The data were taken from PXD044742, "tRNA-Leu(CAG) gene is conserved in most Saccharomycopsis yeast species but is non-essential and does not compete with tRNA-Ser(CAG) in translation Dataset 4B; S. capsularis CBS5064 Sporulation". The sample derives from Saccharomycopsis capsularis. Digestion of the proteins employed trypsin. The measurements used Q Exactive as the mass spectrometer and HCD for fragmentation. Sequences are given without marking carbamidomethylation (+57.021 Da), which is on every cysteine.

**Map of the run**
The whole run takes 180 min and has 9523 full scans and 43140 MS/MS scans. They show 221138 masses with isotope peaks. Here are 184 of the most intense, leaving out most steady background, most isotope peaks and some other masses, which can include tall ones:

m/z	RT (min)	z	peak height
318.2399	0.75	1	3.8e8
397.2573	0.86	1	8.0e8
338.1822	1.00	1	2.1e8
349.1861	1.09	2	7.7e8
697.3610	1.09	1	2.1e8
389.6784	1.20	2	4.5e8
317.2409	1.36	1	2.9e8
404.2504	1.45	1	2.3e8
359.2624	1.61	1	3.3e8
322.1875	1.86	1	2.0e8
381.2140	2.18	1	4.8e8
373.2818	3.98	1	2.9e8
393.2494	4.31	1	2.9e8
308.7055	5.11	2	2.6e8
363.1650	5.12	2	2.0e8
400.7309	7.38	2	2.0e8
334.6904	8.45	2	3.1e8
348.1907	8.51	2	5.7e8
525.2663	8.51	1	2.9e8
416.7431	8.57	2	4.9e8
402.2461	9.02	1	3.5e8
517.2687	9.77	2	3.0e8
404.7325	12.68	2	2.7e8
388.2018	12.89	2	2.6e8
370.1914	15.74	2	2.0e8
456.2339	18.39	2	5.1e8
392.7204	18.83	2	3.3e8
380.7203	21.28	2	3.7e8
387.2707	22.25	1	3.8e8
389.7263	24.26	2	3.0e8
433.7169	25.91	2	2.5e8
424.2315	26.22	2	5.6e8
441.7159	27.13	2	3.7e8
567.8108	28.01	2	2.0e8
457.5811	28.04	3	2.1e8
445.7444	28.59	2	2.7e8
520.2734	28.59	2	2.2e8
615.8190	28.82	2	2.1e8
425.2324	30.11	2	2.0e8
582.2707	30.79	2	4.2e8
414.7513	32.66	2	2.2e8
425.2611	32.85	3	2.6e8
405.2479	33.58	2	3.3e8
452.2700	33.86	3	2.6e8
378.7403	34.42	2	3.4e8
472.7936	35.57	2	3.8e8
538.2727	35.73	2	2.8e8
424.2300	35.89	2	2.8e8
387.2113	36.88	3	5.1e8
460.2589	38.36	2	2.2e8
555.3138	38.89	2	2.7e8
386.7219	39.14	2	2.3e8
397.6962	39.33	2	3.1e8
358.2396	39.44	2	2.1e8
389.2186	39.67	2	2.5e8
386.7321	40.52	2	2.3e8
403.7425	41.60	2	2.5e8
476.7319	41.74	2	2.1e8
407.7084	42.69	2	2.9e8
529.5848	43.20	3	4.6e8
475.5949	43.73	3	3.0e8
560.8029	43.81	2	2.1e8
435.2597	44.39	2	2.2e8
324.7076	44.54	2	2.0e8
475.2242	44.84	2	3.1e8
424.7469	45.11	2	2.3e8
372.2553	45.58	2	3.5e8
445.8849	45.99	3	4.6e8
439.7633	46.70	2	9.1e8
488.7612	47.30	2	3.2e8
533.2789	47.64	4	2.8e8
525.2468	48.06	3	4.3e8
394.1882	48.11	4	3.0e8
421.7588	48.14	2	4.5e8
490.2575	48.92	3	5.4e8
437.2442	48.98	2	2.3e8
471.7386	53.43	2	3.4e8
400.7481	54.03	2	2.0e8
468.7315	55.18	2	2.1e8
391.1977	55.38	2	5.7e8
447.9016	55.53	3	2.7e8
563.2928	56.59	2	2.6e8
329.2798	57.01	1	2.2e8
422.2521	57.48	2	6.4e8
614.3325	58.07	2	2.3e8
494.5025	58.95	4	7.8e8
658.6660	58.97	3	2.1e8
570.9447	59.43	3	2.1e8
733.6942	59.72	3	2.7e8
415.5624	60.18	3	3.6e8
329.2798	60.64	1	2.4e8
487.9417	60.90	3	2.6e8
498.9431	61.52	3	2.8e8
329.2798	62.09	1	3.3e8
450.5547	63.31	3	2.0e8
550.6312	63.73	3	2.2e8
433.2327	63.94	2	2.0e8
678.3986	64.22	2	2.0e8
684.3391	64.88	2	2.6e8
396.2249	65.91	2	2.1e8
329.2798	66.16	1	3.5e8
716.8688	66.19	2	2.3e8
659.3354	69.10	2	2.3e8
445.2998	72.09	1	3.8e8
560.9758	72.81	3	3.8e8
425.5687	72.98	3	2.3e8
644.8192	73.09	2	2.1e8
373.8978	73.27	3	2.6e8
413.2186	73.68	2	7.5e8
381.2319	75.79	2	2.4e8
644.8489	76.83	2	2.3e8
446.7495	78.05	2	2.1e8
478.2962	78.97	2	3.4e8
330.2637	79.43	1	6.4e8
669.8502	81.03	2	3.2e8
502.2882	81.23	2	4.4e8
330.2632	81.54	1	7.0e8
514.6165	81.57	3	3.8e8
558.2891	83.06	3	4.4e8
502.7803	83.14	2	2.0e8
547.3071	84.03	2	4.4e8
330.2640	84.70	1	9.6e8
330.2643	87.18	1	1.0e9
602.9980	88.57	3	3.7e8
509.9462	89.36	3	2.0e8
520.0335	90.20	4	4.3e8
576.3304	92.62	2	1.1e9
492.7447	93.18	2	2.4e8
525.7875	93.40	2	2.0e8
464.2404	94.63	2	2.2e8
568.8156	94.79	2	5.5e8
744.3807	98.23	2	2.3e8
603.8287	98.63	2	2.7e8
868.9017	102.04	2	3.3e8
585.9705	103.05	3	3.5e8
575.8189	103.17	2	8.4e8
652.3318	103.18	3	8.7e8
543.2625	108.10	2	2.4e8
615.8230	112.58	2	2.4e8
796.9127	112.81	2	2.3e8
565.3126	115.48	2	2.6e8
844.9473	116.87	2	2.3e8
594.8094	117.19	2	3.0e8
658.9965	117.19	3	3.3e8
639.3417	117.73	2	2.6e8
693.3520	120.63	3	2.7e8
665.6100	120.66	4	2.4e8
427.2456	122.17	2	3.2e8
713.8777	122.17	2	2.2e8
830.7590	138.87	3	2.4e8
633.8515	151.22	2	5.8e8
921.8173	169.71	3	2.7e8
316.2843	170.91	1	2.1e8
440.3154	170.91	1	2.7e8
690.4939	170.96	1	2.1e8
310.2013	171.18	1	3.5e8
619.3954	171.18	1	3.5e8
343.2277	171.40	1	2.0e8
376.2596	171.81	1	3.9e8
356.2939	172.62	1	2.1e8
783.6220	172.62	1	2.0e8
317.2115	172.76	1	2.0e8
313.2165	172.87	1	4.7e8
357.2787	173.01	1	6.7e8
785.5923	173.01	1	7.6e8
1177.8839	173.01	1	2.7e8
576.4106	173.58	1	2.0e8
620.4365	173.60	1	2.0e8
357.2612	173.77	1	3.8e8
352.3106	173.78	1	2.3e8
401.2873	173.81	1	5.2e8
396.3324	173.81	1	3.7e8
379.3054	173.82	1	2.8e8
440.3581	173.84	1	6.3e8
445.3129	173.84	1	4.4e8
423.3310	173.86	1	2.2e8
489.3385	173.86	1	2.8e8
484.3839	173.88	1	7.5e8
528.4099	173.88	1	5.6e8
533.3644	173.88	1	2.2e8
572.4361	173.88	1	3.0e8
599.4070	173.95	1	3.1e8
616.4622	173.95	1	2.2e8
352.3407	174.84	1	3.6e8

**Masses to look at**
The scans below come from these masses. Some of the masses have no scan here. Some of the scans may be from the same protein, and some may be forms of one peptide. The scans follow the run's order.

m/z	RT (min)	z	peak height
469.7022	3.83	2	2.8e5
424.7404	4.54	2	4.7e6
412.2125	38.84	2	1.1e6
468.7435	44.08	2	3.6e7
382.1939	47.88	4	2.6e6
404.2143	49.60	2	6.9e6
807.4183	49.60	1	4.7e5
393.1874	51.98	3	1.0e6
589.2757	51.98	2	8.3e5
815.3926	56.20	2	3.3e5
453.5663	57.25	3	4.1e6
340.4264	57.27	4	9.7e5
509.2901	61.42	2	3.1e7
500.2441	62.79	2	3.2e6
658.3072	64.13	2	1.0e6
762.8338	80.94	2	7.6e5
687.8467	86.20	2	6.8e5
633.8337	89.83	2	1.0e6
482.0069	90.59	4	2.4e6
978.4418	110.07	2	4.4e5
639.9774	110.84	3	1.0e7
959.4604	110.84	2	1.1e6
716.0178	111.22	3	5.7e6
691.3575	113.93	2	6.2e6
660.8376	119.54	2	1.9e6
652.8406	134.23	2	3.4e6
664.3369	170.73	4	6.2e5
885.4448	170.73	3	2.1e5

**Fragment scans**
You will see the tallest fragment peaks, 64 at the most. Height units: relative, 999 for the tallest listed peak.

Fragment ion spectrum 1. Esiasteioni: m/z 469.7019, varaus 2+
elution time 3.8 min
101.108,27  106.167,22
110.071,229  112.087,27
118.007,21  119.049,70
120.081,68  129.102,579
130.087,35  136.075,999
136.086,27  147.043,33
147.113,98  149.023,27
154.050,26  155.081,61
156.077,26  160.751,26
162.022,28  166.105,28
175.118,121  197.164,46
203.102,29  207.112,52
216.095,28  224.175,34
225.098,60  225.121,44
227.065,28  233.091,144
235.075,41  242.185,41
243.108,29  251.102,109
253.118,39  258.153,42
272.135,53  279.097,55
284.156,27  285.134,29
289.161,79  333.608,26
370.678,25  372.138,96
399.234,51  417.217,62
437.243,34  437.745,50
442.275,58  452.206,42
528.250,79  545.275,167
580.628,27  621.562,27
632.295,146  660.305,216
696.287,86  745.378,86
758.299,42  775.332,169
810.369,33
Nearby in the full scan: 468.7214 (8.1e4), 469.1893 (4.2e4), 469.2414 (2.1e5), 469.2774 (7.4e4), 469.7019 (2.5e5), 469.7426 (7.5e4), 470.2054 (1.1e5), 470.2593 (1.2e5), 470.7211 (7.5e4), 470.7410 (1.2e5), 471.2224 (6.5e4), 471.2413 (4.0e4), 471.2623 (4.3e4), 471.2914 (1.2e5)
Labelled peaks: {"y1 +R": 175.118, "y2 +N": 289.161, "y3 +Q": 417.217, "y4 +Q": 545.275, "y5 +D": 660.305, "y6 +D": 775.332, "b2 +YD": 279.097, "y2-NH3": 272.135, "y4-NH3": 528.250, "y6-NH3": 758.299, "a2": 251.102, "internal QN": 243.108, "immonium R-NH3": 112.087, "immonium Y": 136.075}
Candidates:
#1 YDDQQNR (99%)
Protein: Uncharacterized protein (DASC09_061940, A0AAV5QXL8, Saccharomycopsis crataegensis)

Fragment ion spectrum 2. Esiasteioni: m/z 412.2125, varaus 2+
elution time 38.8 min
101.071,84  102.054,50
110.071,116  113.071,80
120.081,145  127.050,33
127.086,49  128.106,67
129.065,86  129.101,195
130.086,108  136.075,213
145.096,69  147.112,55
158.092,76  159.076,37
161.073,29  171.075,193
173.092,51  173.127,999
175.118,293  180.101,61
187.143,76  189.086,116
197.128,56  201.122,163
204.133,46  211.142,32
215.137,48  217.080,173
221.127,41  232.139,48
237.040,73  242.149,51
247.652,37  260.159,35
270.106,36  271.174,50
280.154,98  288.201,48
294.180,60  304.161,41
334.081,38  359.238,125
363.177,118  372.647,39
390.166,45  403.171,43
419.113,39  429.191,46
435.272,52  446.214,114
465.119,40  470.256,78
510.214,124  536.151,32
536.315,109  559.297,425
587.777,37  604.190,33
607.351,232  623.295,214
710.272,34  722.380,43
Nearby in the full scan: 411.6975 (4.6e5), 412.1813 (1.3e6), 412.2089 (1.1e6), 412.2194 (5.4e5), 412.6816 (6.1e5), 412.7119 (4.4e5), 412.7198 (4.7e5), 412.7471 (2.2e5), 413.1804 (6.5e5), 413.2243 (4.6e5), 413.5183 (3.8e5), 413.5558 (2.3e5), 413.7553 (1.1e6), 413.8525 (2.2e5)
Labelled peaks: {"y1 +R": 175.118, "y2 +G": 232.139, "y3 +M": 363.177, "y4 +M(+15.99)": 510.214, "y5 +L": 623.295, "b2 +TV": 201.122, "y1-NH3": 158.092, "y4-CH4SO": 446.214, "y5-CH4SO": 559.297, "a2": 173.127}
Candidates:
#1 TVLM(+15.99)MGR (95%)
Protein: Elongation factor 2 (DASC09_040460, A0AAV5QQ82, Saccharomycopsis crataegensis)

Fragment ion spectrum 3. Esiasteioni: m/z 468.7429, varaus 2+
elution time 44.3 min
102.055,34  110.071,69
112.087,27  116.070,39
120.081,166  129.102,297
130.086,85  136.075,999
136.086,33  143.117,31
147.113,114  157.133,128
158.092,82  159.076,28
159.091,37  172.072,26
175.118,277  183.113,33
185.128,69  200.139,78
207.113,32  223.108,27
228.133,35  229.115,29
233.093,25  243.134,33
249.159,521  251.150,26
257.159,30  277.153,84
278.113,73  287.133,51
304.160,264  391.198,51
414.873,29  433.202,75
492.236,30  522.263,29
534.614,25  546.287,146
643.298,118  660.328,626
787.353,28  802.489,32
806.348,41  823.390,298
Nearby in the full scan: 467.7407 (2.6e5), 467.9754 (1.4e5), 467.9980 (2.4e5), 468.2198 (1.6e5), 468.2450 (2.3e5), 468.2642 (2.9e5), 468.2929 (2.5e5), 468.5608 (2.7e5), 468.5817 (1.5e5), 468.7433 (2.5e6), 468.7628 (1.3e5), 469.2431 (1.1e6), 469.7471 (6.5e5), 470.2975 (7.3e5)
Labelled peaks: {"y1 +R": 175.118, "y2 +E": 304.160, "y3 +E": 433.202, "y4 +L": 546.287, "y5 +N": 660.328, "y6 +Y": 823.390, "b2 +IY": 277.153, "b3 +N": 391.198, "y1-NH3": 158.092, "y2-NH3": 287.133, "y5-NH3": 643.298, "a2": 249.159, "internal NL-CO": 200.139, "internal NL": 228.133, "internal LE": 243.134, "internal YN": 278.113, "immonium E": 102.055, "immonium R-NH3": 112.087, "immonium Y": 136.075}
Candidates:
#1 IYNLEER (99%)
Protein: Small ribosomal subunit protein RACK1 (DASC09_035280, A0AAV5QN41, Saccharomycopsis crataegensis)

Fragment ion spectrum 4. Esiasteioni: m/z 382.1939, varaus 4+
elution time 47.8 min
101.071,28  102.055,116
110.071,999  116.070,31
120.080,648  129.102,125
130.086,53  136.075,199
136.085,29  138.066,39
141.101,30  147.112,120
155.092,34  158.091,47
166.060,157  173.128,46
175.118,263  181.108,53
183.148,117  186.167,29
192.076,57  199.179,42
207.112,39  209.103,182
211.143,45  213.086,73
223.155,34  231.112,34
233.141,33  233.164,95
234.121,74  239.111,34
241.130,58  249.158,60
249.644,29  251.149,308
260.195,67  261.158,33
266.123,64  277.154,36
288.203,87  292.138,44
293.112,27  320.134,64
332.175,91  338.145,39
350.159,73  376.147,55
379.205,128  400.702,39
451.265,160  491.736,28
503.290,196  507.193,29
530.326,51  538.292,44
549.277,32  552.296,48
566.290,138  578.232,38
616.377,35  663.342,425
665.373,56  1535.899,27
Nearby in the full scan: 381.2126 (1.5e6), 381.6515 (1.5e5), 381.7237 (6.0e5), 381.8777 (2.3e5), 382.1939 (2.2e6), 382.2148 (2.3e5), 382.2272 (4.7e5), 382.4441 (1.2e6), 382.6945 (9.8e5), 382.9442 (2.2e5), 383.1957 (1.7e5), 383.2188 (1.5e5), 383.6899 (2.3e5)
Labelled peaks: {"y1 +R": 175.118, "y4 +D(+14.02)YV": 566.290, "y5 +P": 663.342, "y5^2+": 332.175, "y6^2+ +H": 400.702, "b2 +LH": 251.149, "b3 +Q": 379.205, "y1-NH3": 158.091, "y8-H2O^2+": 491.736, "b2-H2O": 233.141, "a2": 223.155, "internal AH-CO": 181.108, "internal AH": 209.103, "internal HQ": 266.123, "internal D(+14.02)Y": 293.112, "internal EAH-H2O": 320.134, "internal EAH": 338.145, "immonium Q": 101.071, "immonium E": 102.055, "immonium H": 110.071, "immonium F": 120.080, "immonium Y": 136.075}
Candidates:
#1 LHQFEAHPD(+14.02)YVR (40%)
Protein: Coatomer subunit beta' (DASC09_005770, A0AAV5QET5, Saccharomycopsis crataegensis), if the peptide is right

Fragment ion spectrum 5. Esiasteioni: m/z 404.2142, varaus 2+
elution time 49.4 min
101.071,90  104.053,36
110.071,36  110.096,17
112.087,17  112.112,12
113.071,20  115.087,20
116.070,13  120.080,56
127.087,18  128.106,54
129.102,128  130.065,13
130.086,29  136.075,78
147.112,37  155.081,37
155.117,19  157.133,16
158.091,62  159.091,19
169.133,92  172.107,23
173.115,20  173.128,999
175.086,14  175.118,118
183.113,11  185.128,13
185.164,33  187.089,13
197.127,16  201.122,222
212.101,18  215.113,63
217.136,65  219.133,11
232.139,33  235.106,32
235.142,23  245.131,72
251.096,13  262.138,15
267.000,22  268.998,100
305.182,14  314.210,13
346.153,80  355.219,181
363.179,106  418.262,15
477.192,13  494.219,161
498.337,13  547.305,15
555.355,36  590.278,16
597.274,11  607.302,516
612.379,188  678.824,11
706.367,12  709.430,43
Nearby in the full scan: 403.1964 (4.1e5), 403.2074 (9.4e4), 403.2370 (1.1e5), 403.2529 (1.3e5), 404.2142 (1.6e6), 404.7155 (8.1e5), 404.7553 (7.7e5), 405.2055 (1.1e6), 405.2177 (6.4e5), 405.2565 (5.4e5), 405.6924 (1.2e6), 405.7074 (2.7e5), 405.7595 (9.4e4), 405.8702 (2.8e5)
Against scan 2, this peptide measures about 16.00 Da lighter. The peaks in common include scan 2's b2, y1, y2 and y3. Moved by the same mass: scan 2's y4 to 494.219, y5 to 607.302.
Labelled peaks: {"y1 +R": 175.118, "y2 +G": 232.139, "y3 +M": 363.179, "y4 +M": 494.219, "y5 +L": 607.302, "y6 +V": 706.367, "b2 +TV": 201.122, "y1-NH3": 158.091, "y2-NH3": 215.113, "y3-NH3": 346.153, "y4-NH3": 477.192, "y5-NH3": 590.278, "b2-H2O": 183.113, "a2": 173.128, "internal LM-CO": 217.136, "internal LM": 245.131, "immonium M": 104.053, "immonium R-NH3": 112.087}
Candidates:
#1 TVLMMGR (99%)
Protein: Elongation factor 2 (DASC09_040460, A0AAV5QQ82, Saccharomycopsis crataegensis)

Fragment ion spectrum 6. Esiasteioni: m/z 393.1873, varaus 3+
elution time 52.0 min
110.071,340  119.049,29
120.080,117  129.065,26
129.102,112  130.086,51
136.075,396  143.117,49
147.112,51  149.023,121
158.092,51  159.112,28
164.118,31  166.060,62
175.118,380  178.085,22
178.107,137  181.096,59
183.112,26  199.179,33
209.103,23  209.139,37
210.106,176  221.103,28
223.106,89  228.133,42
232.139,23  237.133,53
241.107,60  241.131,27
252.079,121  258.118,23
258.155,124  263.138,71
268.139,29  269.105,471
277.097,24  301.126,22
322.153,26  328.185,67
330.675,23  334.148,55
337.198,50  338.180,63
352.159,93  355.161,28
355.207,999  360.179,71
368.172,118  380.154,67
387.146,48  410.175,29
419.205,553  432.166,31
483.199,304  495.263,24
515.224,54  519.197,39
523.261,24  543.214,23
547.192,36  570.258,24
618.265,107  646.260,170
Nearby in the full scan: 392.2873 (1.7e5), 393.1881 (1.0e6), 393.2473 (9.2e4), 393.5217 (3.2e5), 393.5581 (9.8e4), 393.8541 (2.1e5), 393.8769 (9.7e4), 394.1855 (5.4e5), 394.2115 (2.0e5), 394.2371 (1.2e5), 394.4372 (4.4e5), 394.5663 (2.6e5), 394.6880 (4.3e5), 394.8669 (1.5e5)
Labelled peaks: {"y1 +R": 175.118, "y2 +M(+15.99)": 322.153, "y3 +P": 419.205, "y3^2+": 210.106, "b2 +MH": 269.105, "b3 +V": 368.172, "b4 +D": 483.199, "b5 +Y": 646.260, "y1-NH3": 158.092, "y2-CH4SO": 258.155, "y3-CH4SO": 355.207, "y3-CH4SO^2+": 178.107, "a2": 241.107, "a5": 618.265, "internal HV-CO": 209.139, "internal HV": 237.133, "internal HVD": 352.159, "internal HVDY": 515.224, "immonium H": 110.071, "immonium Y": 136.075}
Candidates:
#1 MHVDYIPM(+15.99)R (99%)
Protein: hydroxyacylglutathione hydrolase (DASC09_052520, A0AAV5QU57, Saccharomycopsis crataegensis)

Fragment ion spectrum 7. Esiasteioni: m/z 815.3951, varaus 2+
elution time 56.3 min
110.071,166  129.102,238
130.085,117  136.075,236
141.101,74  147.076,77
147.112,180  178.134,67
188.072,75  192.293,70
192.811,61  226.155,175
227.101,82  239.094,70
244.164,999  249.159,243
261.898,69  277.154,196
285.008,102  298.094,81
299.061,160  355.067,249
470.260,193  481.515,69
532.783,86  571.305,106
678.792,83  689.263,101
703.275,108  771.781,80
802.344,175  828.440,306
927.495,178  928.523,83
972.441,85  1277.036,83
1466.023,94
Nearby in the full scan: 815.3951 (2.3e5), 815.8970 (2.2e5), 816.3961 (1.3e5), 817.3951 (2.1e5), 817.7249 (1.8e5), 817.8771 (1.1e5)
Labelled peaks: none made
Candidates: no reliable match

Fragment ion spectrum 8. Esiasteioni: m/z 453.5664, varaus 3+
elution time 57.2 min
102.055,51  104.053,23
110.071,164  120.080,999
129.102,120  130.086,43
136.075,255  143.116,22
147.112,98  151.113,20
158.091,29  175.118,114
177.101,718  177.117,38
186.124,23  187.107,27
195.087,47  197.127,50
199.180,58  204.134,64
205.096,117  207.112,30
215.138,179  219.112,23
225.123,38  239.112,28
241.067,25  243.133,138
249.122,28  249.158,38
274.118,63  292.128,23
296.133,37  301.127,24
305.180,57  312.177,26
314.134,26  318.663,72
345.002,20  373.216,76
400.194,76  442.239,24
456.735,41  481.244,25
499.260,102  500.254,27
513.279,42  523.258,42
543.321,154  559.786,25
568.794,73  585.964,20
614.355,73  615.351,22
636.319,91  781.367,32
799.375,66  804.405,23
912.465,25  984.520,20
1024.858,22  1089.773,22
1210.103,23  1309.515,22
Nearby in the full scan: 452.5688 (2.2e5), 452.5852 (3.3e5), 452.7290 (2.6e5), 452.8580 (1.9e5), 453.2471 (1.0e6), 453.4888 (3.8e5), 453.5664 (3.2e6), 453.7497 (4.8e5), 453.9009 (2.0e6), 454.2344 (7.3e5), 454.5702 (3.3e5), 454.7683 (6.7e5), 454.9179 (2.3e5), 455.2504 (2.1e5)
Labelled peaks: {"y1 +K": 147.112, "y2 +G": 204.134, "y3 +T": 305.180, "y4 +H": 442.239, "y5 +G": 499.260, "y6 +H": 636.319, "y6^2+": 318.663, "y7 +Y": 799.375, "y7^2+": 400.194, "y8 +L": 912.465, "y8^2+": 456.735, "y9^2+ +L": 513.279, "b2 +GF": 205.096, "y1-H2O": 129.102, "y1-NH3": 130.086, "y2-H2O": 186.124, "y2-NH3": 187.107, "y7-H2O": 781.367, "y10-H2O^2+": 568.794, "a2": 177.101, "internal HG": 195.087, "internal EL-CO": 215.138, "internal EL-H2O": 225.123, "internal HT": 239.112, "internal EL": 243.133, "internal GHT": 296.133, "internal YH": 301.127, "immonium E": 102.055, "immonium H": 110.071, "immonium F": 120.080, "immonium Y": 136.075}
Candidates:
#1 GFELLYHGHTGK (99%)
Protein: DNA-directed RNA polymerase subunit beta (I6ZVJ0, Saccharomycopsis capsularis)
Probably mixed in: GSFAGLPTR (2+), giving y1 175.118, b3 292.128, y3 373.216, y5 543.321, y6 614.355

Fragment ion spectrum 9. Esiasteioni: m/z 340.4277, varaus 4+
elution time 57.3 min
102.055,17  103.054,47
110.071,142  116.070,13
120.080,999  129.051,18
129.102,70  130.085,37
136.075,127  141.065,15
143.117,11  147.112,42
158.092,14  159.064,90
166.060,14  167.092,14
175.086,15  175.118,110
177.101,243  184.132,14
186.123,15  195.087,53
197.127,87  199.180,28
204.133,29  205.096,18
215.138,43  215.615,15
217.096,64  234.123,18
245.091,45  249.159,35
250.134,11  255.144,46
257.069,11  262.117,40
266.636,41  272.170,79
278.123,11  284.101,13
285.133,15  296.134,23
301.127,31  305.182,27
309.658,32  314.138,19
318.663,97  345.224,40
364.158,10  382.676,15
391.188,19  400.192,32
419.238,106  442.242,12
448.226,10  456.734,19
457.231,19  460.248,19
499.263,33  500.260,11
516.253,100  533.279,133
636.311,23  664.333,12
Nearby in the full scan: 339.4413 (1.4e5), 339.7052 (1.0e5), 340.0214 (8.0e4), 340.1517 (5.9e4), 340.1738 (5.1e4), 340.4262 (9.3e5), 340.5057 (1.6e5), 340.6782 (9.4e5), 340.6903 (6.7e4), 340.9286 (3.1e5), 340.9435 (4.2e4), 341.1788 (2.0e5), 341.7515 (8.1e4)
The same neutral mass as scan 8, in a different charge state and at about the same time. The peaks in common include that scan's y2, y3, y4, y5, y6, y6^2+, y7^2+ and y8^2+.
Labelled peaks: {"y1 +K": 147.112, "y2 +G": 204.133, "y3 +T": 305.182, "y4 +H": 442.242, "y5 +G": 499.263, "y5^2+": 250.134, "y5^3+": 167.092, "y6 +H": 636.311, "y6^2+": 318.663, "y7^2+ +Y": 400.192, "y8^2+ +L": 456.734, "b2 +GF": 205.096, "y1-H2O": 129.102, "y1-NH3": 130.085, "y2-H2O": 186.123, "y6-H2O^2+": 309.658, "y7-H2O^2+": 391.188, "y8-NH3^2+": 448.226, "a2": 177.101, "internal HG": 195.087, "internal GHT-H2O": 278.123, "internal GHT": 296.134, "internal YH": 301.127, "immonium E": 102.055, "immonium H": 110.071, "immonium F": 120.080, "immonium Y": 136.075}
Candidates:
#1 GFELLYHGHTGK (99%)
Protein: DNA-directed RNA polymerase subunit beta (I6ZVJ0, Saccharomycopsis capsularis)

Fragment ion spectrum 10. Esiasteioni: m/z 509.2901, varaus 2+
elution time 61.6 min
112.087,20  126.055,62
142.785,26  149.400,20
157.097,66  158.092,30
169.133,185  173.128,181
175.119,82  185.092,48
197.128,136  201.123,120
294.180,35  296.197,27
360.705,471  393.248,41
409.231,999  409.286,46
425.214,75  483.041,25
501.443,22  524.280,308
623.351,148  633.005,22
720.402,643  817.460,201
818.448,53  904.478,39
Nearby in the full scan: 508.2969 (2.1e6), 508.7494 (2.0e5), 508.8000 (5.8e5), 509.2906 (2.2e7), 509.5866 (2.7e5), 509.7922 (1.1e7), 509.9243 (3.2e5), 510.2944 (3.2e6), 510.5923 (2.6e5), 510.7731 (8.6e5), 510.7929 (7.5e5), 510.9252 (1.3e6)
Labelled peaks: {"y1 +R": 175.119, "y3 +SY": 425.214, "y4 +V": 524.280, "y5 +V": 623.351, "y6 +P": 720.402, "y6^2+": 360.705, "y7 +P": 817.460, "y7^2+": 409.231, "b2 +IS": 201.123, "y1-NH3": 158.092, "a2": 173.128, "internal SP-CO": 157.097, "internal PV-CO": 169.133, "internal SP": 185.092, "internal PV": 197.128, "internal PPV": 294.180, "internal PVV": 296.197, "internal PPVV": 393.248, "immonium R-NH3": 112.087}
Candidates:
#1 ISPPVVSYR (99%)
Protein: Elongation factor 2 (DASC09_040460, A0AAV5QQ82, Saccharomycopsis crataegensis)

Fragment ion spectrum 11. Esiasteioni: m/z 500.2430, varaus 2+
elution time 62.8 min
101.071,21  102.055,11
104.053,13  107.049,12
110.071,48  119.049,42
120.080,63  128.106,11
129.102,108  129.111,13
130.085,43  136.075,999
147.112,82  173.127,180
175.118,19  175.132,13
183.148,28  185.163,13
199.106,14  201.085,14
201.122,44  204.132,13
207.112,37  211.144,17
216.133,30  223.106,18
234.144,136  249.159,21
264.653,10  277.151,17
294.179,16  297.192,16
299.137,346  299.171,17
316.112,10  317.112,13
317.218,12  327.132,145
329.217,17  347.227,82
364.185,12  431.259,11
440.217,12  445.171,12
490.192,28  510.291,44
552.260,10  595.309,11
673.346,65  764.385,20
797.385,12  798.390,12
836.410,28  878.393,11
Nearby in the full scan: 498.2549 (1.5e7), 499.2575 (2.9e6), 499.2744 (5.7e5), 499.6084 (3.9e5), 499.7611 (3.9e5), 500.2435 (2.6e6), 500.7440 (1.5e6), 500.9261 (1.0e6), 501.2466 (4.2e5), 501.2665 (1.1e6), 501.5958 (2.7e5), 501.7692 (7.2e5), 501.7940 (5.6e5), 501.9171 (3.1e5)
Labelled peaks: {"y1 +K": 147.112, "y2 +S": 234.144, "y3 +L": 347.227, "y4 +Y": 510.291, "y5 +Y": 673.346, "y6 +Y": 836.410, "b2 +YY": 327.132, "b3 +Y": 490.192, "y1-H2O": 129.102, "y1-NH3": 130.085, "y2-H2O": 216.133, "y3-H2O": 329.217, "a2": 299.137, "internal LS-CO": 173.127, "internal LS": 201.122, "internal YL-CO": 249.159, "internal YL": 277.151, "internal YLS": 364.185, "internal YYL": 440.217, "immonium Y": 136.075}
Candidates:
#1 YYYYLSK (99%)
Protein: Proteasome regulatory particle lid subunit (DASC09_028300, A0AAV5QLU2, Saccharomycopsis crataegensis)

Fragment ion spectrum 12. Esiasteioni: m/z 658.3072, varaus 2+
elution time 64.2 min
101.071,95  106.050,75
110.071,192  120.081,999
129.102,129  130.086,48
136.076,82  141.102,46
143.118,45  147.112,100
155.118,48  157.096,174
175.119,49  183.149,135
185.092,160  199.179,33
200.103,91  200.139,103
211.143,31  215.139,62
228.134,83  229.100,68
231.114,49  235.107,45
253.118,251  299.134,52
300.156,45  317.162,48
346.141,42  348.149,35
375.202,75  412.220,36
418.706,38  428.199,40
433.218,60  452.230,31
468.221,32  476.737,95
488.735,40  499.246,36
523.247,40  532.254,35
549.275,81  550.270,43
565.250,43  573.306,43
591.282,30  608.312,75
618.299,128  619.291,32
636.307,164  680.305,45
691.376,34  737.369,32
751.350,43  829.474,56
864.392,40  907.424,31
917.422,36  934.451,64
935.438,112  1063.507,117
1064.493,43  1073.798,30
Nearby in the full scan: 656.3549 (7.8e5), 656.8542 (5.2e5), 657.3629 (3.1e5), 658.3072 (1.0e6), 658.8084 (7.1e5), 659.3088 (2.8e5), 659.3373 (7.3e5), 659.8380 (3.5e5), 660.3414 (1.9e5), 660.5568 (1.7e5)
Labelled peaks: {"y1 +S": 106.050, "y2 +F": 253.118, "y6": 680.305, "b2 +SP": 185.092, "b5 +SNL": 499.246, "b6 +H": 636.307, "b8 +PM": 864.392, "b9 +A": 935.438, "b9^2+": 468.221, "b10 +Q": 1063.507, "b10^2+": 532.254, "y2-H2O": 235.107, "y5-H2O": 565.250, "b6-H2O": 618.299, "b6-NH3": 619.291, "b9-H2O": 917.422, "b10-H2O^2+": 523.247, "a2": 157.096, "a6": 608.312, "internal AQ": 200.103, "internal NL-CO": 200.139, "internal NL": 228.134, "internal PM": 229.100, "internal PSN": 299.134, "internal PSNL": 412.220, "internal PSNLH": 549.275, "immonium Q": 101.071, "immonium H": 110.071, "immonium F": 120.081}
Candidates:
#1 SPSNLHPMAQFS (99%)
Protein: Citrate synthase (DASC09_048470, A0AAV5QSZ0, Saccharomycopsis crataegensis)

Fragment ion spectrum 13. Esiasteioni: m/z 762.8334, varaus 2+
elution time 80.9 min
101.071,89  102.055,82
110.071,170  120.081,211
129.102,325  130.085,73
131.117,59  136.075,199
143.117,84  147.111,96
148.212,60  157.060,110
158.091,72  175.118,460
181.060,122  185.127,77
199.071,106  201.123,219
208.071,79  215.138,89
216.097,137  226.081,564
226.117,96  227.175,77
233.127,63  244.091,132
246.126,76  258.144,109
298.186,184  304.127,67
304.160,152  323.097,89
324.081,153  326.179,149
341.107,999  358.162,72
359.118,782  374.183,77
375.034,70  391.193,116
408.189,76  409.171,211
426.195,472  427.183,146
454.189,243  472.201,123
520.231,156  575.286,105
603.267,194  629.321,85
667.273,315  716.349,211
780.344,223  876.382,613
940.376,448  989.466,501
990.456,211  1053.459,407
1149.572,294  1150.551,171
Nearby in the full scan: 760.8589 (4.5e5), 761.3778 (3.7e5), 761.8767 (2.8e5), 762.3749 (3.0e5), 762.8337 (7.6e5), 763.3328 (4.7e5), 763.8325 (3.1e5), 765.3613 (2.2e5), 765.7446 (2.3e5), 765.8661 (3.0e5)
Labelled peaks: {"y1 +R": 175.118, "y2 +E": 304.160, "y3 +S": 391.193, "y4 +E": 520.231, "y5 +M(+15.99)": 667.273, "y6 +L": 780.344, "y7 +C": 940.376, "y8 +L": 1053.459, "b2 +EN": 244.091, "b3 +D": 359.118, "b4 +I": 472.201, "y1-NH3": 158.091, "y5-CH4SO": 603.267, "y6-CH4SO": 716.349, "y7-CH4SO": 876.382, "y8-CH4SO": 989.466, "b2-H2O": 226.081, "b3-H2O": 341.107, "b4-H2O": 454.189, "a1": 102.055, "a2": 216.097, "internal IL": 227.175}
Candidates:
#1 ENDILCLM(+15.99)ESER (99%)
Protein: Ribosomal 40S subunit protein S28B (DASC09_003420, A0AAV5QEH0, Saccharomycopsis crataegensis)

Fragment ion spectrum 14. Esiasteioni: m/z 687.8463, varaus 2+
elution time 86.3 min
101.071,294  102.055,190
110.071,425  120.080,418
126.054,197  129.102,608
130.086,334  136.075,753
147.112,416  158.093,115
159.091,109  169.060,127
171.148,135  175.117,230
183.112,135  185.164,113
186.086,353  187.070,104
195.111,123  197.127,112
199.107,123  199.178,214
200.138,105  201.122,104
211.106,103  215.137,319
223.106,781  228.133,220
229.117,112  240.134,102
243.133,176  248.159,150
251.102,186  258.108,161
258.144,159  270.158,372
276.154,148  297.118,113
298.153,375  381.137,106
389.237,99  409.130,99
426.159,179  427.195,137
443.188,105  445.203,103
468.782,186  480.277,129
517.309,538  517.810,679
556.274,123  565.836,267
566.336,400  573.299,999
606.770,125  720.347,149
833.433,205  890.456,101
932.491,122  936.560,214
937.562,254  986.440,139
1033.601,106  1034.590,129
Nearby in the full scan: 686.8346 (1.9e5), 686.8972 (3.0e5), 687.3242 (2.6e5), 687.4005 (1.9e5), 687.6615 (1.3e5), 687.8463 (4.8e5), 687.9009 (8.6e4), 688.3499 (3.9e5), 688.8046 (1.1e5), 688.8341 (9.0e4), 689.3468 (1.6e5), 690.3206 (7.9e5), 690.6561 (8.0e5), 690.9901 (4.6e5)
Labelled peaks: {"y1 +K": 147.112, "y2 +E": 276.154, "y3 +L": 389.237, "y5 +EW(+15.99)": 720.347, "y6 +L": 833.433, "y7 +V": 932.491, "b2 +AN": 186.086, "b4 +QE": 443.188, "b8": 986.440, "y1-H2O": 129.102, "y1-NH3": 130.086, "y2-H2O": 258.144, "y4-H2O": 573.299, "b2-NH3": 169.060, "b3-NH3": 297.118, "b4-NH3": 426.159, "a2": 158.093, "internal LEW(+15.99)-H2O": 427.195, "internal LEW(+15.99)": 445.203, "immonium Q": 101.071, "immonium E": 102.055, "immonium W": 159.091}
Candidates:
#1 ANQEVLEW(+15.99)LEK (75%)
Protein: Citrate synthase (DASC09_048470, A0AAV5QSZ0, Saccharomycopsis crataegensis), if the peptide is right

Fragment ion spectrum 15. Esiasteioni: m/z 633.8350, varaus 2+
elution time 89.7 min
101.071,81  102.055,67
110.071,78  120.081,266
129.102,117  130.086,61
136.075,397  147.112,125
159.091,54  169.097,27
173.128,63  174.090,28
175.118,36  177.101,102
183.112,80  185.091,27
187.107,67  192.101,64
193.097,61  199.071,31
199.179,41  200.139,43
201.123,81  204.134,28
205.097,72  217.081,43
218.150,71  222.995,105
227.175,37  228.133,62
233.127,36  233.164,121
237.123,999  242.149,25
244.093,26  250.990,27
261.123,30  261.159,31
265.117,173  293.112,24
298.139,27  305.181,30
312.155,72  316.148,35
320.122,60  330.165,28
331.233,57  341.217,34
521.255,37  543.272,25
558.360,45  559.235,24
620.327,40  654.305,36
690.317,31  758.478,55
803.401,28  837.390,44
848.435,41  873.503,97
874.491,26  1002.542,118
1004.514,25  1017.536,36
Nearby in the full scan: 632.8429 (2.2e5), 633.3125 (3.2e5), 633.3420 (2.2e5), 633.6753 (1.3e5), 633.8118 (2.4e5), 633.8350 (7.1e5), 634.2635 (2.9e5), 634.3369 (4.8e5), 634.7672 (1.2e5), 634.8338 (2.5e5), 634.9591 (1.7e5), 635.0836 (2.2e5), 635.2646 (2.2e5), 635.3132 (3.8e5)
Labelled peaks: {"y1 +K": 147.112, "y2 +A": 218.150, "y3 +L": 331.233, "y5 +NL": 558.360, "y7 +SI": 758.478, "y8 +D": 873.503, "y9 +E": 1002.542, "b2 +TY": 265.117, "y1-H2O": 129.102, "y1-NH3": 130.086, "y2-H2O": 200.139, "y2-NH3": 201.123, "a2": 237.123, "internal LL-CO": 199.179, "internal LL": 227.175, "internal IN": 228.133, "internal YE": 293.112, "internal DSI-H2O": 298.139, "internal DSI": 316.148, "internal INL": 341.217, "immonium E": 102.055, "immonium Y": 136.075}
Candidates:
#1 TYEDSINLLAK (99%)
Protein: Citrate synthase (DASC09_048470, A0AAV5QSZ0, Saccharomycopsis crataegensis)

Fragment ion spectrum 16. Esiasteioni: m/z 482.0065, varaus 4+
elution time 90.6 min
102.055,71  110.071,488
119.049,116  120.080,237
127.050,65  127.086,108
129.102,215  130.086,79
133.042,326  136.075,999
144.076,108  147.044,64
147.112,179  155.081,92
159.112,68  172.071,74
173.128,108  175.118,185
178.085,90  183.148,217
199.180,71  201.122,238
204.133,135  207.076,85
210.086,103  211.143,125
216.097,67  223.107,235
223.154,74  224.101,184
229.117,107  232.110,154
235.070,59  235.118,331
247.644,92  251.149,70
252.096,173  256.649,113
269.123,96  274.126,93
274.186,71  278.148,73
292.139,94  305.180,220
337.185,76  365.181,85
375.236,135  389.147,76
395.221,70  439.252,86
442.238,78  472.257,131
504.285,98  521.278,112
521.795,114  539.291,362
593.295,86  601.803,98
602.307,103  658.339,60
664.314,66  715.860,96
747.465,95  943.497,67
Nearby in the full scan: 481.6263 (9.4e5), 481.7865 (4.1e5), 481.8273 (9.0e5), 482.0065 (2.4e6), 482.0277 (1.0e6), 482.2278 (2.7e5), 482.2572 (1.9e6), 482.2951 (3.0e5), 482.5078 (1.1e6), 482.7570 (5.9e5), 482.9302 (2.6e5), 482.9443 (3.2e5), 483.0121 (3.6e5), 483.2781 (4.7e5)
Labelled peaks: {"y1 +K": 147.112, "y2 +G": 204.133, "y3 +T": 305.180, "y4 +H": 442.238, "y5 +P": 539.291, "y7^2+ +HI": 395.221, "y9 +GP": 943.497, "y9^2+": 472.257, "y10^2+ +V": 521.795, "y11^2+ +C": 601.803, "y12^2+ +L": 658.339, "y13^2+ +D": 715.860, "b2 +NG": 172.071, "b3 +P": 269.123, "y1-H2O": 129.102, "y1-NH3": 130.086, "y5-H2O": 521.278, "b3-NH3": 252.096, "b4-NH3": 365.181, "b6-NH3": 593.295, "a2": 144.076, "internal GPH": 292.139, "internal DLC": 389.147, "internal PLID": 439.252, "immonium H": 110.071, "immonium C(cam)": 133.042, "y11^2+ isotope": 602.307}
Candidates:
#1 NGPLIDLCVGPHIPHTGK (99%)
Protein: Threonine--tRNA ligase, cytoplasmic (DASC09_049320, A0AAV5QSP4, Saccharomycopsis crataegensis)

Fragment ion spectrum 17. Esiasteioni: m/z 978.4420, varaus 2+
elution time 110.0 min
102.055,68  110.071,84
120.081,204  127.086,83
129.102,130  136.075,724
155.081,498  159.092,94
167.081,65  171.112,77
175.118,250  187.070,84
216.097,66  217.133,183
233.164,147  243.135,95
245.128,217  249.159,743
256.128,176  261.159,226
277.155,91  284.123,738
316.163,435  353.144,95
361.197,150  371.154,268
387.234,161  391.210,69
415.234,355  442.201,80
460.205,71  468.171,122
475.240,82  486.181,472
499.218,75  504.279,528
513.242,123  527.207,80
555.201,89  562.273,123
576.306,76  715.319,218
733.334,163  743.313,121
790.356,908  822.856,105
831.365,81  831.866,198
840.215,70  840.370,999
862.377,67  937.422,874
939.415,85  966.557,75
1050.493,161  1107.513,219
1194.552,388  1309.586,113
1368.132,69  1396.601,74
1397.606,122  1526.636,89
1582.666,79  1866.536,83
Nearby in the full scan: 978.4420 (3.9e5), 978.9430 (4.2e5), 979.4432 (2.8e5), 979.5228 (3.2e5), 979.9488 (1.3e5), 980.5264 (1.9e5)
Labelled peaks: {"y1 +R": 175.118, "y2 +W": 361.197, "y3 +N": 475.240, "y4 +S": 562.273, "y6 +GN": 733.334, "y7 +G": 790.356, "y8 +F": 937.422, "y9 +L": 1050.493, "y10 +G": 1107.513, "y11 +S": 1194.552, "y12 +D": 1309.586, "y13 +S": 1396.601, "y15 +GE": 1582.666, "y16^2+ +P": 840.370, "b2 +YL": 277.155, "y6-H2O": 715.319, "y16-H2O^2+": 831.365, "y16-NH3^2+": 831.866, "a2": 249.159, "internal PG-CO": 127.086, "internal PG": 155.081, "internal GL": 171.112, "internal GE": 187.070, "internal LF-CO": 233.164, "internal LF": 261.159, "internal PGE": 284.123, "internal PGES": 371.154, "internal PGESD": 486.181, "immonium E": 102.055, "immonium F": 120.081, "immonium Y": 136.075, "immonium W": 159.092, "y13 isotope": 1397.606}
Candidates:
#1 YLPGESDSGLFGGNSNWR (99%)
Protein: Mannosyl-oligosaccharide glucosidase (DASC09_063490, A0AAV5QVM8, Saccharomycopsis crataegensis)

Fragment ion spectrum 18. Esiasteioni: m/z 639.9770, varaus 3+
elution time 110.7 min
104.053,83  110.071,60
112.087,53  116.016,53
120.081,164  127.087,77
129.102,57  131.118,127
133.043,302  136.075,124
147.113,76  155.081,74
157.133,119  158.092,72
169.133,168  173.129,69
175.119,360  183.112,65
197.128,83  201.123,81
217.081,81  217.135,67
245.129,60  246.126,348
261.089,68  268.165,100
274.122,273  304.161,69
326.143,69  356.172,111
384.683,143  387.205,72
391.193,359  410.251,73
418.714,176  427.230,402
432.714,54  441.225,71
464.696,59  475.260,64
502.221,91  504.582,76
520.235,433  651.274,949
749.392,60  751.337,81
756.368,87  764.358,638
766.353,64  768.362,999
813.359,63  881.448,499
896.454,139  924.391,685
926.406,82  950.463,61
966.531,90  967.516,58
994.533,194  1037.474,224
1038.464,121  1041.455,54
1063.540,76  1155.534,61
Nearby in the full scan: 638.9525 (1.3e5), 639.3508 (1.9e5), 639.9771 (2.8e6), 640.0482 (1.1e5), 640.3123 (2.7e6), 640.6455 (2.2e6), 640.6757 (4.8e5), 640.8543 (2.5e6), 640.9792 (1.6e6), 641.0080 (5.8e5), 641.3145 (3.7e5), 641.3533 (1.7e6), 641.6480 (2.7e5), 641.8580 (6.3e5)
Compared with scan 13, the neutral mass is about 393.26 Da heavier. The peaks in common include that scan's y1, y2, y3 and y4.
Labelled peaks: {"y1 +R": 175.119, "y2 +E": 304.161, "y3 +S": 391.193, "y4 +E": 520.235, "y5 +M": 651.274, "y5^2+": 326.143, "y6 +L": 764.358, "y7 +C": 924.391, "y8 +L": 1037.474, "b2 +GP": 155.081, "b4 +VR": 410.251, "b7 +END": 768.362, "b7^2+": 384.683, "b8 +I": 881.448, "b8^2+": 441.225, "b9 +L": 994.533, "y1-NH3": 158.092, "y4-H2O": 502.221, "b7-NH3": 751.337, "b8-NH3^2+": 432.714, "a2": 127.087, "a9": 966.531, "internal PV-CO": 169.133, "internal PV": 197.128, "internal ES": 217.081, "internal LM-CO": 217.135, "internal LM": 245.129, "internal LC-CO": 246.126, "internal ME": 261.089, "internal LC": 274.122, "internal ILC": 387.205, "immonium M": 104.053, "immonium R-NH3": 112.087, "immonium C(cam)": 133.043}
Candidates:
#1 GPVRENDILCLMESER (99%)
Protein: Ribosomal 40S subunit protein S28B (DASC09_003420, A0AAV5QEH0, Saccharomycopsis crataegensis)

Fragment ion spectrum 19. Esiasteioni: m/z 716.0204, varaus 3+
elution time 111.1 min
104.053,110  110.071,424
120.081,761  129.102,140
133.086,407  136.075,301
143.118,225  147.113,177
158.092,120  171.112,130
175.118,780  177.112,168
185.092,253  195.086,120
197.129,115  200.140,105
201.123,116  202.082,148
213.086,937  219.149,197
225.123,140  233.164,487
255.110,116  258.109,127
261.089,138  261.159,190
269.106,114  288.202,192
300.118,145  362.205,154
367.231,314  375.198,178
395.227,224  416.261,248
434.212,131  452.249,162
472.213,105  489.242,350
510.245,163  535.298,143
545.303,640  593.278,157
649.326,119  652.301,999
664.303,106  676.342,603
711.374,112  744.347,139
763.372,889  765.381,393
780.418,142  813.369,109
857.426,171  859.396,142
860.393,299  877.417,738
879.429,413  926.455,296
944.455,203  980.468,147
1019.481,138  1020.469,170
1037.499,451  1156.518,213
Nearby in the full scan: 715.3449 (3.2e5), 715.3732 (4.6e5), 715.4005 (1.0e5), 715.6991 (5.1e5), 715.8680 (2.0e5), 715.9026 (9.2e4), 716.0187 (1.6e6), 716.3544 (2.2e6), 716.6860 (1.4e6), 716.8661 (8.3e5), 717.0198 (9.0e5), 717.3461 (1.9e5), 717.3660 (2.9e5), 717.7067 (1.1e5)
Labelled peaks: {"y1 +R": 175.118, "y2 +I": 288.202, "y3 +Q": 416.261, "y4 +E": 545.303, "y5 +M": 676.342, "y6 +S": 763.372, "y7 +N": 877.417, "b2 +IF": 261.159, "b3 +T": 362.205, "b7": 744.347, "b8 +L": 857.426, "b9 +S": 944.455, "y1-NH3": 158.092, "y7-NH3": 860.393, "y10-NH3^2+": 593.278, "b9-H2O": 926.455, "a2": 233.164, "internal GL-CO": 143.118, "internal GL": 171.112, "internal SP": 185.092, "internal HG": 195.086, "internal LS": 201.123, "internal NS": 202.082, "internal PD": 213.086, "internal EQ": 258.109, "internal ME": 261.089, "internal MH": 269.106, "internal SPD": 300.118, "immonium M": 104.053, "immonium H": 110.071, "immonium F": 120.081}
Candidates:
#1 IFTMHGGLSPDLNSMEQIR (99%)
Protein: Serine/threonine-protein phosphatase (DASC09_003850, A0AAV5QF20, Saccharomycopsis crataegensis)

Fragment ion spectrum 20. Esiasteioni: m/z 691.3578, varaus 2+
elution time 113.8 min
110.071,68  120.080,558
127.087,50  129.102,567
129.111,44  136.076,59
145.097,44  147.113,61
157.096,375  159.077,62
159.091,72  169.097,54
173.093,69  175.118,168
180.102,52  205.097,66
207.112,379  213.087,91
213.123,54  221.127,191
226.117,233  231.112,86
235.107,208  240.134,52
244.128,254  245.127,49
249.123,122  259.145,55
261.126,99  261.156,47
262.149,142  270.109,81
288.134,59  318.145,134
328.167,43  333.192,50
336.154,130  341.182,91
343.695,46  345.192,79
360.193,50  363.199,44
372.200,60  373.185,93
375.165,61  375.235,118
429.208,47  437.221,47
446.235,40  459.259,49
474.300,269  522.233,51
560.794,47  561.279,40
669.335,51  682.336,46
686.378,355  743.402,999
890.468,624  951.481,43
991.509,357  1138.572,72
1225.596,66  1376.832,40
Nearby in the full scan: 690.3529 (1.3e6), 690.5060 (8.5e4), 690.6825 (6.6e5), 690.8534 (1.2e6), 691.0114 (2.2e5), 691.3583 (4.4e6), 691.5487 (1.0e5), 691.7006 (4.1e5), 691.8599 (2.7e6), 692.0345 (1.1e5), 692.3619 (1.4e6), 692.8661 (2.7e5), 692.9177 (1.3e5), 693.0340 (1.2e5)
Labelled peaks: {"y1 +R": 175.118, "y2 +S": 262.149, "y3 +I": 375.235, "y4 +V": 474.300, "y6 +PD": 686.378, "y6^2+": 343.695, "y7 +G": 743.402, "y7^2+": 372.200, "y8 +F": 890.468, "y9 +T": 991.509, "y10 +F": 1138.572, "b2 +GV": 157.096, "b3 +S": 244.128, "y2-NH3": 245.127, "y7-H2O^2+": 363.199, "y8-NH3^2+": 437.221, "y10-H2O^2+": 560.794, "y10-NH3^2+": 561.279, "b3-H2O": 226.117, "b4-H2O": 373.185, "a2": 129.102, "internal FG": 205.097, "internal SF-CO": 207.112, "internal PD": 213.087, "internal FT-CO": 221.127, "internal FT-H2O": 231.112, "internal SF": 235.107, "internal FT": 249.123, "internal GPD": 270.109, "internal SFT-H2O": 318.145, "internal SFT": 336.154, "immonium F": 120.080}
Candidates:
#1 GVSFTFGPDVISR (99%)
Protein: Serine/threonine-protein phosphatase (DASC09_003850, A0AAV5QF20, Saccharomycopsis crataegensis)

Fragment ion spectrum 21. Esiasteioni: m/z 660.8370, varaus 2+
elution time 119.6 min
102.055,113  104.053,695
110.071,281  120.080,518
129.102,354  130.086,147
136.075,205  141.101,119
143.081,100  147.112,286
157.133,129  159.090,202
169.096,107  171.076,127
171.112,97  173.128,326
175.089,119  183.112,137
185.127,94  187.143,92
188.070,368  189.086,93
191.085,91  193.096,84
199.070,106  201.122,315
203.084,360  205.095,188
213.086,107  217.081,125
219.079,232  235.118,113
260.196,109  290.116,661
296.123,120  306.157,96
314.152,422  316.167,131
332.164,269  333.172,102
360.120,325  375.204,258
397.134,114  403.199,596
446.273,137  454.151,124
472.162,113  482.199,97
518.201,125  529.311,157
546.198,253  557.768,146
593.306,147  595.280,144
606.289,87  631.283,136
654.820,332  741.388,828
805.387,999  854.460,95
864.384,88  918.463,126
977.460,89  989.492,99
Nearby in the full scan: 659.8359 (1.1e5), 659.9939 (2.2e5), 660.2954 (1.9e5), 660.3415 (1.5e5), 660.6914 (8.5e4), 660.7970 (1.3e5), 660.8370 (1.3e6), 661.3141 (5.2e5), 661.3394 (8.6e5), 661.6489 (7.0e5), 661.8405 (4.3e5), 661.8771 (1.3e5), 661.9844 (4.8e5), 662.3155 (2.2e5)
Labelled peaks: {"y1 +K": 147.112, "y2 +I": 260.196, "y3 +W": 446.273, "y4 +M(+15.99)": 593.306, "y6 +PD": 805.387, "y7 +I": 918.463, "y8 +A": 989.492, "b2 +LS": 201.122, "b3 +M": 332.164, "b4 +A": 403.199, "y1-H2O": 129.102, "y1-NH3": 130.086, "y4-CH4SO": 529.311, "y6-CH4SO": 741.388, "y10-H2O^2+": 595.280, "b2-H2O": 183.112, "b3-H2O": 314.152, "a2": 173.128, "a4": 375.204, "internal SMA": 290.116, "internal MAI": 316.167, "internal PDM(+15.99)": 360.120, "internal PDM(+15.99)W": 546.198, "immonium M": 104.053, "immonium W": 159.090}
Candidates:
#1 LSMAIPDM(+15.99)WIK (99%)
Protein: 1,4-alpha-glucan-branching enzyme (DASC09_010600, A0AAV5QH05, Saccharomycopsis crataegensis)

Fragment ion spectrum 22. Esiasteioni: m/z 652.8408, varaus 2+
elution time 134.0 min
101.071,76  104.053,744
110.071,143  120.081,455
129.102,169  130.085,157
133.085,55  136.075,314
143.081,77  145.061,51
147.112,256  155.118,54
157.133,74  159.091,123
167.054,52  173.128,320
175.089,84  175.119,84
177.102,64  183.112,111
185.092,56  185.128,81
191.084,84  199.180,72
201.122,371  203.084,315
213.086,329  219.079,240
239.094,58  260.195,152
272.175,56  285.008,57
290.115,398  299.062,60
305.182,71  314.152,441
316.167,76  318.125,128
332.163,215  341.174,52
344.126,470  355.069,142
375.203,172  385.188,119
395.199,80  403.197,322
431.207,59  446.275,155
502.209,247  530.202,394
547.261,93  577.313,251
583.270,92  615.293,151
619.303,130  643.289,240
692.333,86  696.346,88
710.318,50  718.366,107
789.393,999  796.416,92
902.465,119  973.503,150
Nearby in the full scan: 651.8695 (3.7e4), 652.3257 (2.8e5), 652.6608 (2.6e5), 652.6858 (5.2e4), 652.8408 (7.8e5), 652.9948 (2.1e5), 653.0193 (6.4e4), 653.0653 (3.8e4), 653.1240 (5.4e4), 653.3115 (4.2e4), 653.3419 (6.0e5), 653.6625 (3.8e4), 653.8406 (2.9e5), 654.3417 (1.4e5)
Relative to scan 21, the neutral mass is about 15.99 Da lighter. Shared peaks include scan 21's b2, b3, b4, y1, y2 and y3. Shifted by that mass: that scan's y4 to 577.313, y6 to 789.393, y7 to 902.465, y8 to 973.503.
Labelled peaks: {"y1 +K": 147.112, "y2 +I": 260.195, "y3 +W": 446.275, "y4 +M": 577.313, "y5 +D": 692.333, "y6 +P": 789.393, "y6^2+": 395.199, "y7 +I": 902.465, "y8 +A": 973.503, "b2 +LS": 201.122, "b3 +M": 332.163, "b4 +A": 403.197, "y1-H2O": 129.102, "y1-NH3": 130.085, "b2-H2O": 183.112, "b3-H2O": 314.152, "b4-H2O": 385.188, "a2": 173.128, "a4": 375.203, "internal AI-CO": 157.133, "internal MA-CO": 175.089, "internal PD-CO": 185.092, "internal AI": 185.128, "internal SM-CO": 191.084, "internal MA": 203.084, "internal PD": 213.086, "internal SM": 219.079, "internal SMA": 290.115, "internal MAI": 316.167, "internal MW": 318.125, "internal PDM": 344.126, "internal MWI": 431.207, "internal PDMW": 530.202, "internal PDMWI": 643.289, "immonium M": 104.053, "immonium W": 159.091}
Candidates:
#1 LSMAIPDMWIK (99%)
Protein: 1,4-alpha-glucan-branching enzyme (DASC09_010600, A0AAV5QH05, Saccharomycopsis crataegensis)

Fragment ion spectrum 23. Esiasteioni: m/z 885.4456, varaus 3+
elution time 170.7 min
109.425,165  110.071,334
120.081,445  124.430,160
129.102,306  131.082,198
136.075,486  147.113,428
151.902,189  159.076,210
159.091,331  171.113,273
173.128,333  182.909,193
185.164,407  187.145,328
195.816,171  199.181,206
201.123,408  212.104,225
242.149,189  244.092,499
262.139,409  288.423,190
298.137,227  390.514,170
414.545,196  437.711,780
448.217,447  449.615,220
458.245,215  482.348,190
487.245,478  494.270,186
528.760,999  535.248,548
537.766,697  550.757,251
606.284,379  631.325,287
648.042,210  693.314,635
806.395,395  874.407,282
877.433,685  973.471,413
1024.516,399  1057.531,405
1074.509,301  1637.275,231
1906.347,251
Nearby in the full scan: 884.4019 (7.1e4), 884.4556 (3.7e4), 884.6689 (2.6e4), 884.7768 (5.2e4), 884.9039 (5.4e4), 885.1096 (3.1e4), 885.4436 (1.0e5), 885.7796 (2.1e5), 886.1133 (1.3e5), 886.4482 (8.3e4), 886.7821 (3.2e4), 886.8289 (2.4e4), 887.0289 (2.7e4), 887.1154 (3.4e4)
Labelled peaks: {"y1 +K": 147.113, "y2 +D": 262.139, "y3 +W": 448.217, "y4 +S": 535.248, "y5 +A": 606.284, "y6 +S": 693.314, "y7 +L": 806.395, "y8 +A": 877.433, "y9 +F": 1024.516, "b6": 631.325, "b8 +QD": 874.407, "b8^2+": 437.711, "b9 +V": 973.471, "b9^2+": 487.245, "b10 +T": 1074.509, "b10^2+": 537.766, "y1-H2O": 129.102, "b10-H2O^2+": 528.760, "internal SA-CO": 131.082, "internal SA": 159.076, "internal GL": 171.113, "internal VT-CO": 173.128, "internal VT": 201.123, "internal QD": 244.092, "immonium H": 110.071, "immonium F": 120.081, "immonium W": 159.091}
Candidates:
#1 GHSHIVQDVTISADGLFALSASWDK (99%)
Protein: Small ribosomal subunit protein RACK1 (DASC09_035280, A0AAV5QN41, Saccharomycopsis crataegensis)

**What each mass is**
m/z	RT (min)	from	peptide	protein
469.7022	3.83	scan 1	YDDQQNR	Uncharacterized protein (A0AAV5QXL8)
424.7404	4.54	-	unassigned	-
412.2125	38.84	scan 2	TVLM(+15.99)MGR	Elongation factor 2 (A0AAV5QQ82)
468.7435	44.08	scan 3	IYNLEER	Small ribosomal subunit protein RACK1 (A0AAV5QN41)
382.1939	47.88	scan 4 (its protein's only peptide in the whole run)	LHQFEAHPD(+14.02)YVR (only a guess)	Coatomer subunit beta' (A0AAV5QET5), if the peptide is right (rests on one peptide)
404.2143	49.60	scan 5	TVLMMGR	Elongation factor 2 (A0AAV5QQ82)
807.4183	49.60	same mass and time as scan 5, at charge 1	TVLMMGR	Elongation factor 2 (A0AAV5QQ82)
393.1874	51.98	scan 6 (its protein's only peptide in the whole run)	MHVDYIPM(+15.99)R	hydroxyacylglutathione hydrolase (A0AAV5QU57) (rests on one peptide)
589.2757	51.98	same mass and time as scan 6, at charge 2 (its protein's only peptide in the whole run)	MHVDYIPM(+15.99)R	hydroxyacylglutathione hydrolase (A0AAV5QU57) (rests on one peptide)
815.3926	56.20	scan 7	unassigned	-
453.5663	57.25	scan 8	GFELLYHGHTGK	DNA-directed RNA polymerase subunit beta (I6ZVJ0)
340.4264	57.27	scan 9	GFELLYHGHTGK	DNA-directed RNA polymerase subunit beta (I6ZVJ0)
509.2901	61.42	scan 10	ISPPVVSYR	Elongation factor 2 (A0AAV5QQ82)
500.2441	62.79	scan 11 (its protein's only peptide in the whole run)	YYYYLSK	Proteasome regulatory particle lid subunit (A0AAV5QLU2) (rests on one peptide)
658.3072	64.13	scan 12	SPSNLHPMAQFS	Citrate synthase (A0AAV5QSZ0)
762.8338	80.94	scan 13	ENDILCLM(+15.99)ESER	Ribosomal 40S subunit protein S28B (A0AAV5QEH0)
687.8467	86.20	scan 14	ANQEVLEW(+15.99)LEK (uncertain)	Citrate synthase (A0AAV5QSZ0), if the peptide is right
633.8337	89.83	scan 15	TYEDSINLLAK	Citrate synthase (A0AAV5QSZ0)
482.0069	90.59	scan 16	NGPLIDLCVGPHIPHTGK	Threonine--tRNA ligase, cytoplasmic (A0AAV5QSP4)
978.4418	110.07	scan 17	YLPGESDSGLFGGNSNWR	Mannosyl-oligosaccharide glucosidase (A0AAV5QVM8)
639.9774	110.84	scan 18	GPVRENDILCLMESER	Ribosomal 40S subunit protein S28B (A0AAV5QEH0)
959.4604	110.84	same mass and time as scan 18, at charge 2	GPVRENDILCLMESER	Ribosomal 40S subunit protein S28B (A0AAV5QEH0)
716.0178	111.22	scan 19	IFTMHGGLSPDLNSMEQIR	Serine/threonine-protein phosphatase (A0AAV5QF20)
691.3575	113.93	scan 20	GVSFTFGPDVISR	Serine/threonine-protein phosphatase (A0AAV5QF20)
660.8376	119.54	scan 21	LSMAIPDM(+15.99)WIK	1,4-alpha-glucan-branching enzyme (A0AAV5QH05)
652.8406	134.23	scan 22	LSMAIPDMWIK	1,4-alpha-glucan-branching enzyme (A0AAV5QH05)
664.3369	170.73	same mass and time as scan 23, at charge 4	GHSHIVQDVTISADGLFALSASWDK	Small ribosomal subunit protein RACK1 (A0AAV5QN41)
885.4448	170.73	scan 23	GHSHIVQDVTISADGLFALSASWDK	Small ribosomal subunit protein RACK1 (A0AAV5QN41)

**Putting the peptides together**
- Scans 2, 5 and 10: 2 peptides of Elongation factor 2 (DASC09_040460, A0AAV5QQ82, Saccharomycopsis crataegensis). These scans cover residues 434-440 and 556-564 of its 842 residues.
- Scans 3 and 23: 2 peptides of Small ribosomal subunit protein RACK1 (DASC09_035280, A0AAV5QN41, Saccharomycopsis crataegensis). These scans cover residues 63-87 and 258-264 of its 313 residues.
- Scans 12 and 15: 2 peptides of Citrate synthase (DASC09_048470, A0AAV5QSZ0, Saccharomycopsis crataegensis). These scans cover residues 162-173 and 202-212 of its 470 residues. Scan 14 may belong here too.
- Scans 13 and 18: 2 peptides of Ribosomal 40S subunit protein S28B (DASC09_003420, A0AAV5QEH0, Saccharomycopsis crataegensis). These scans cover residues 47-62 of its 68 residues.
- Scans 19 and 20: 2 peptides of Serine/threonine-protein phosphatase (DASC09_003850, A0AAV5QF20, Saccharomycopsis crataegensis). These scans cover residues 169-187 and 222-234 of its 326 residues.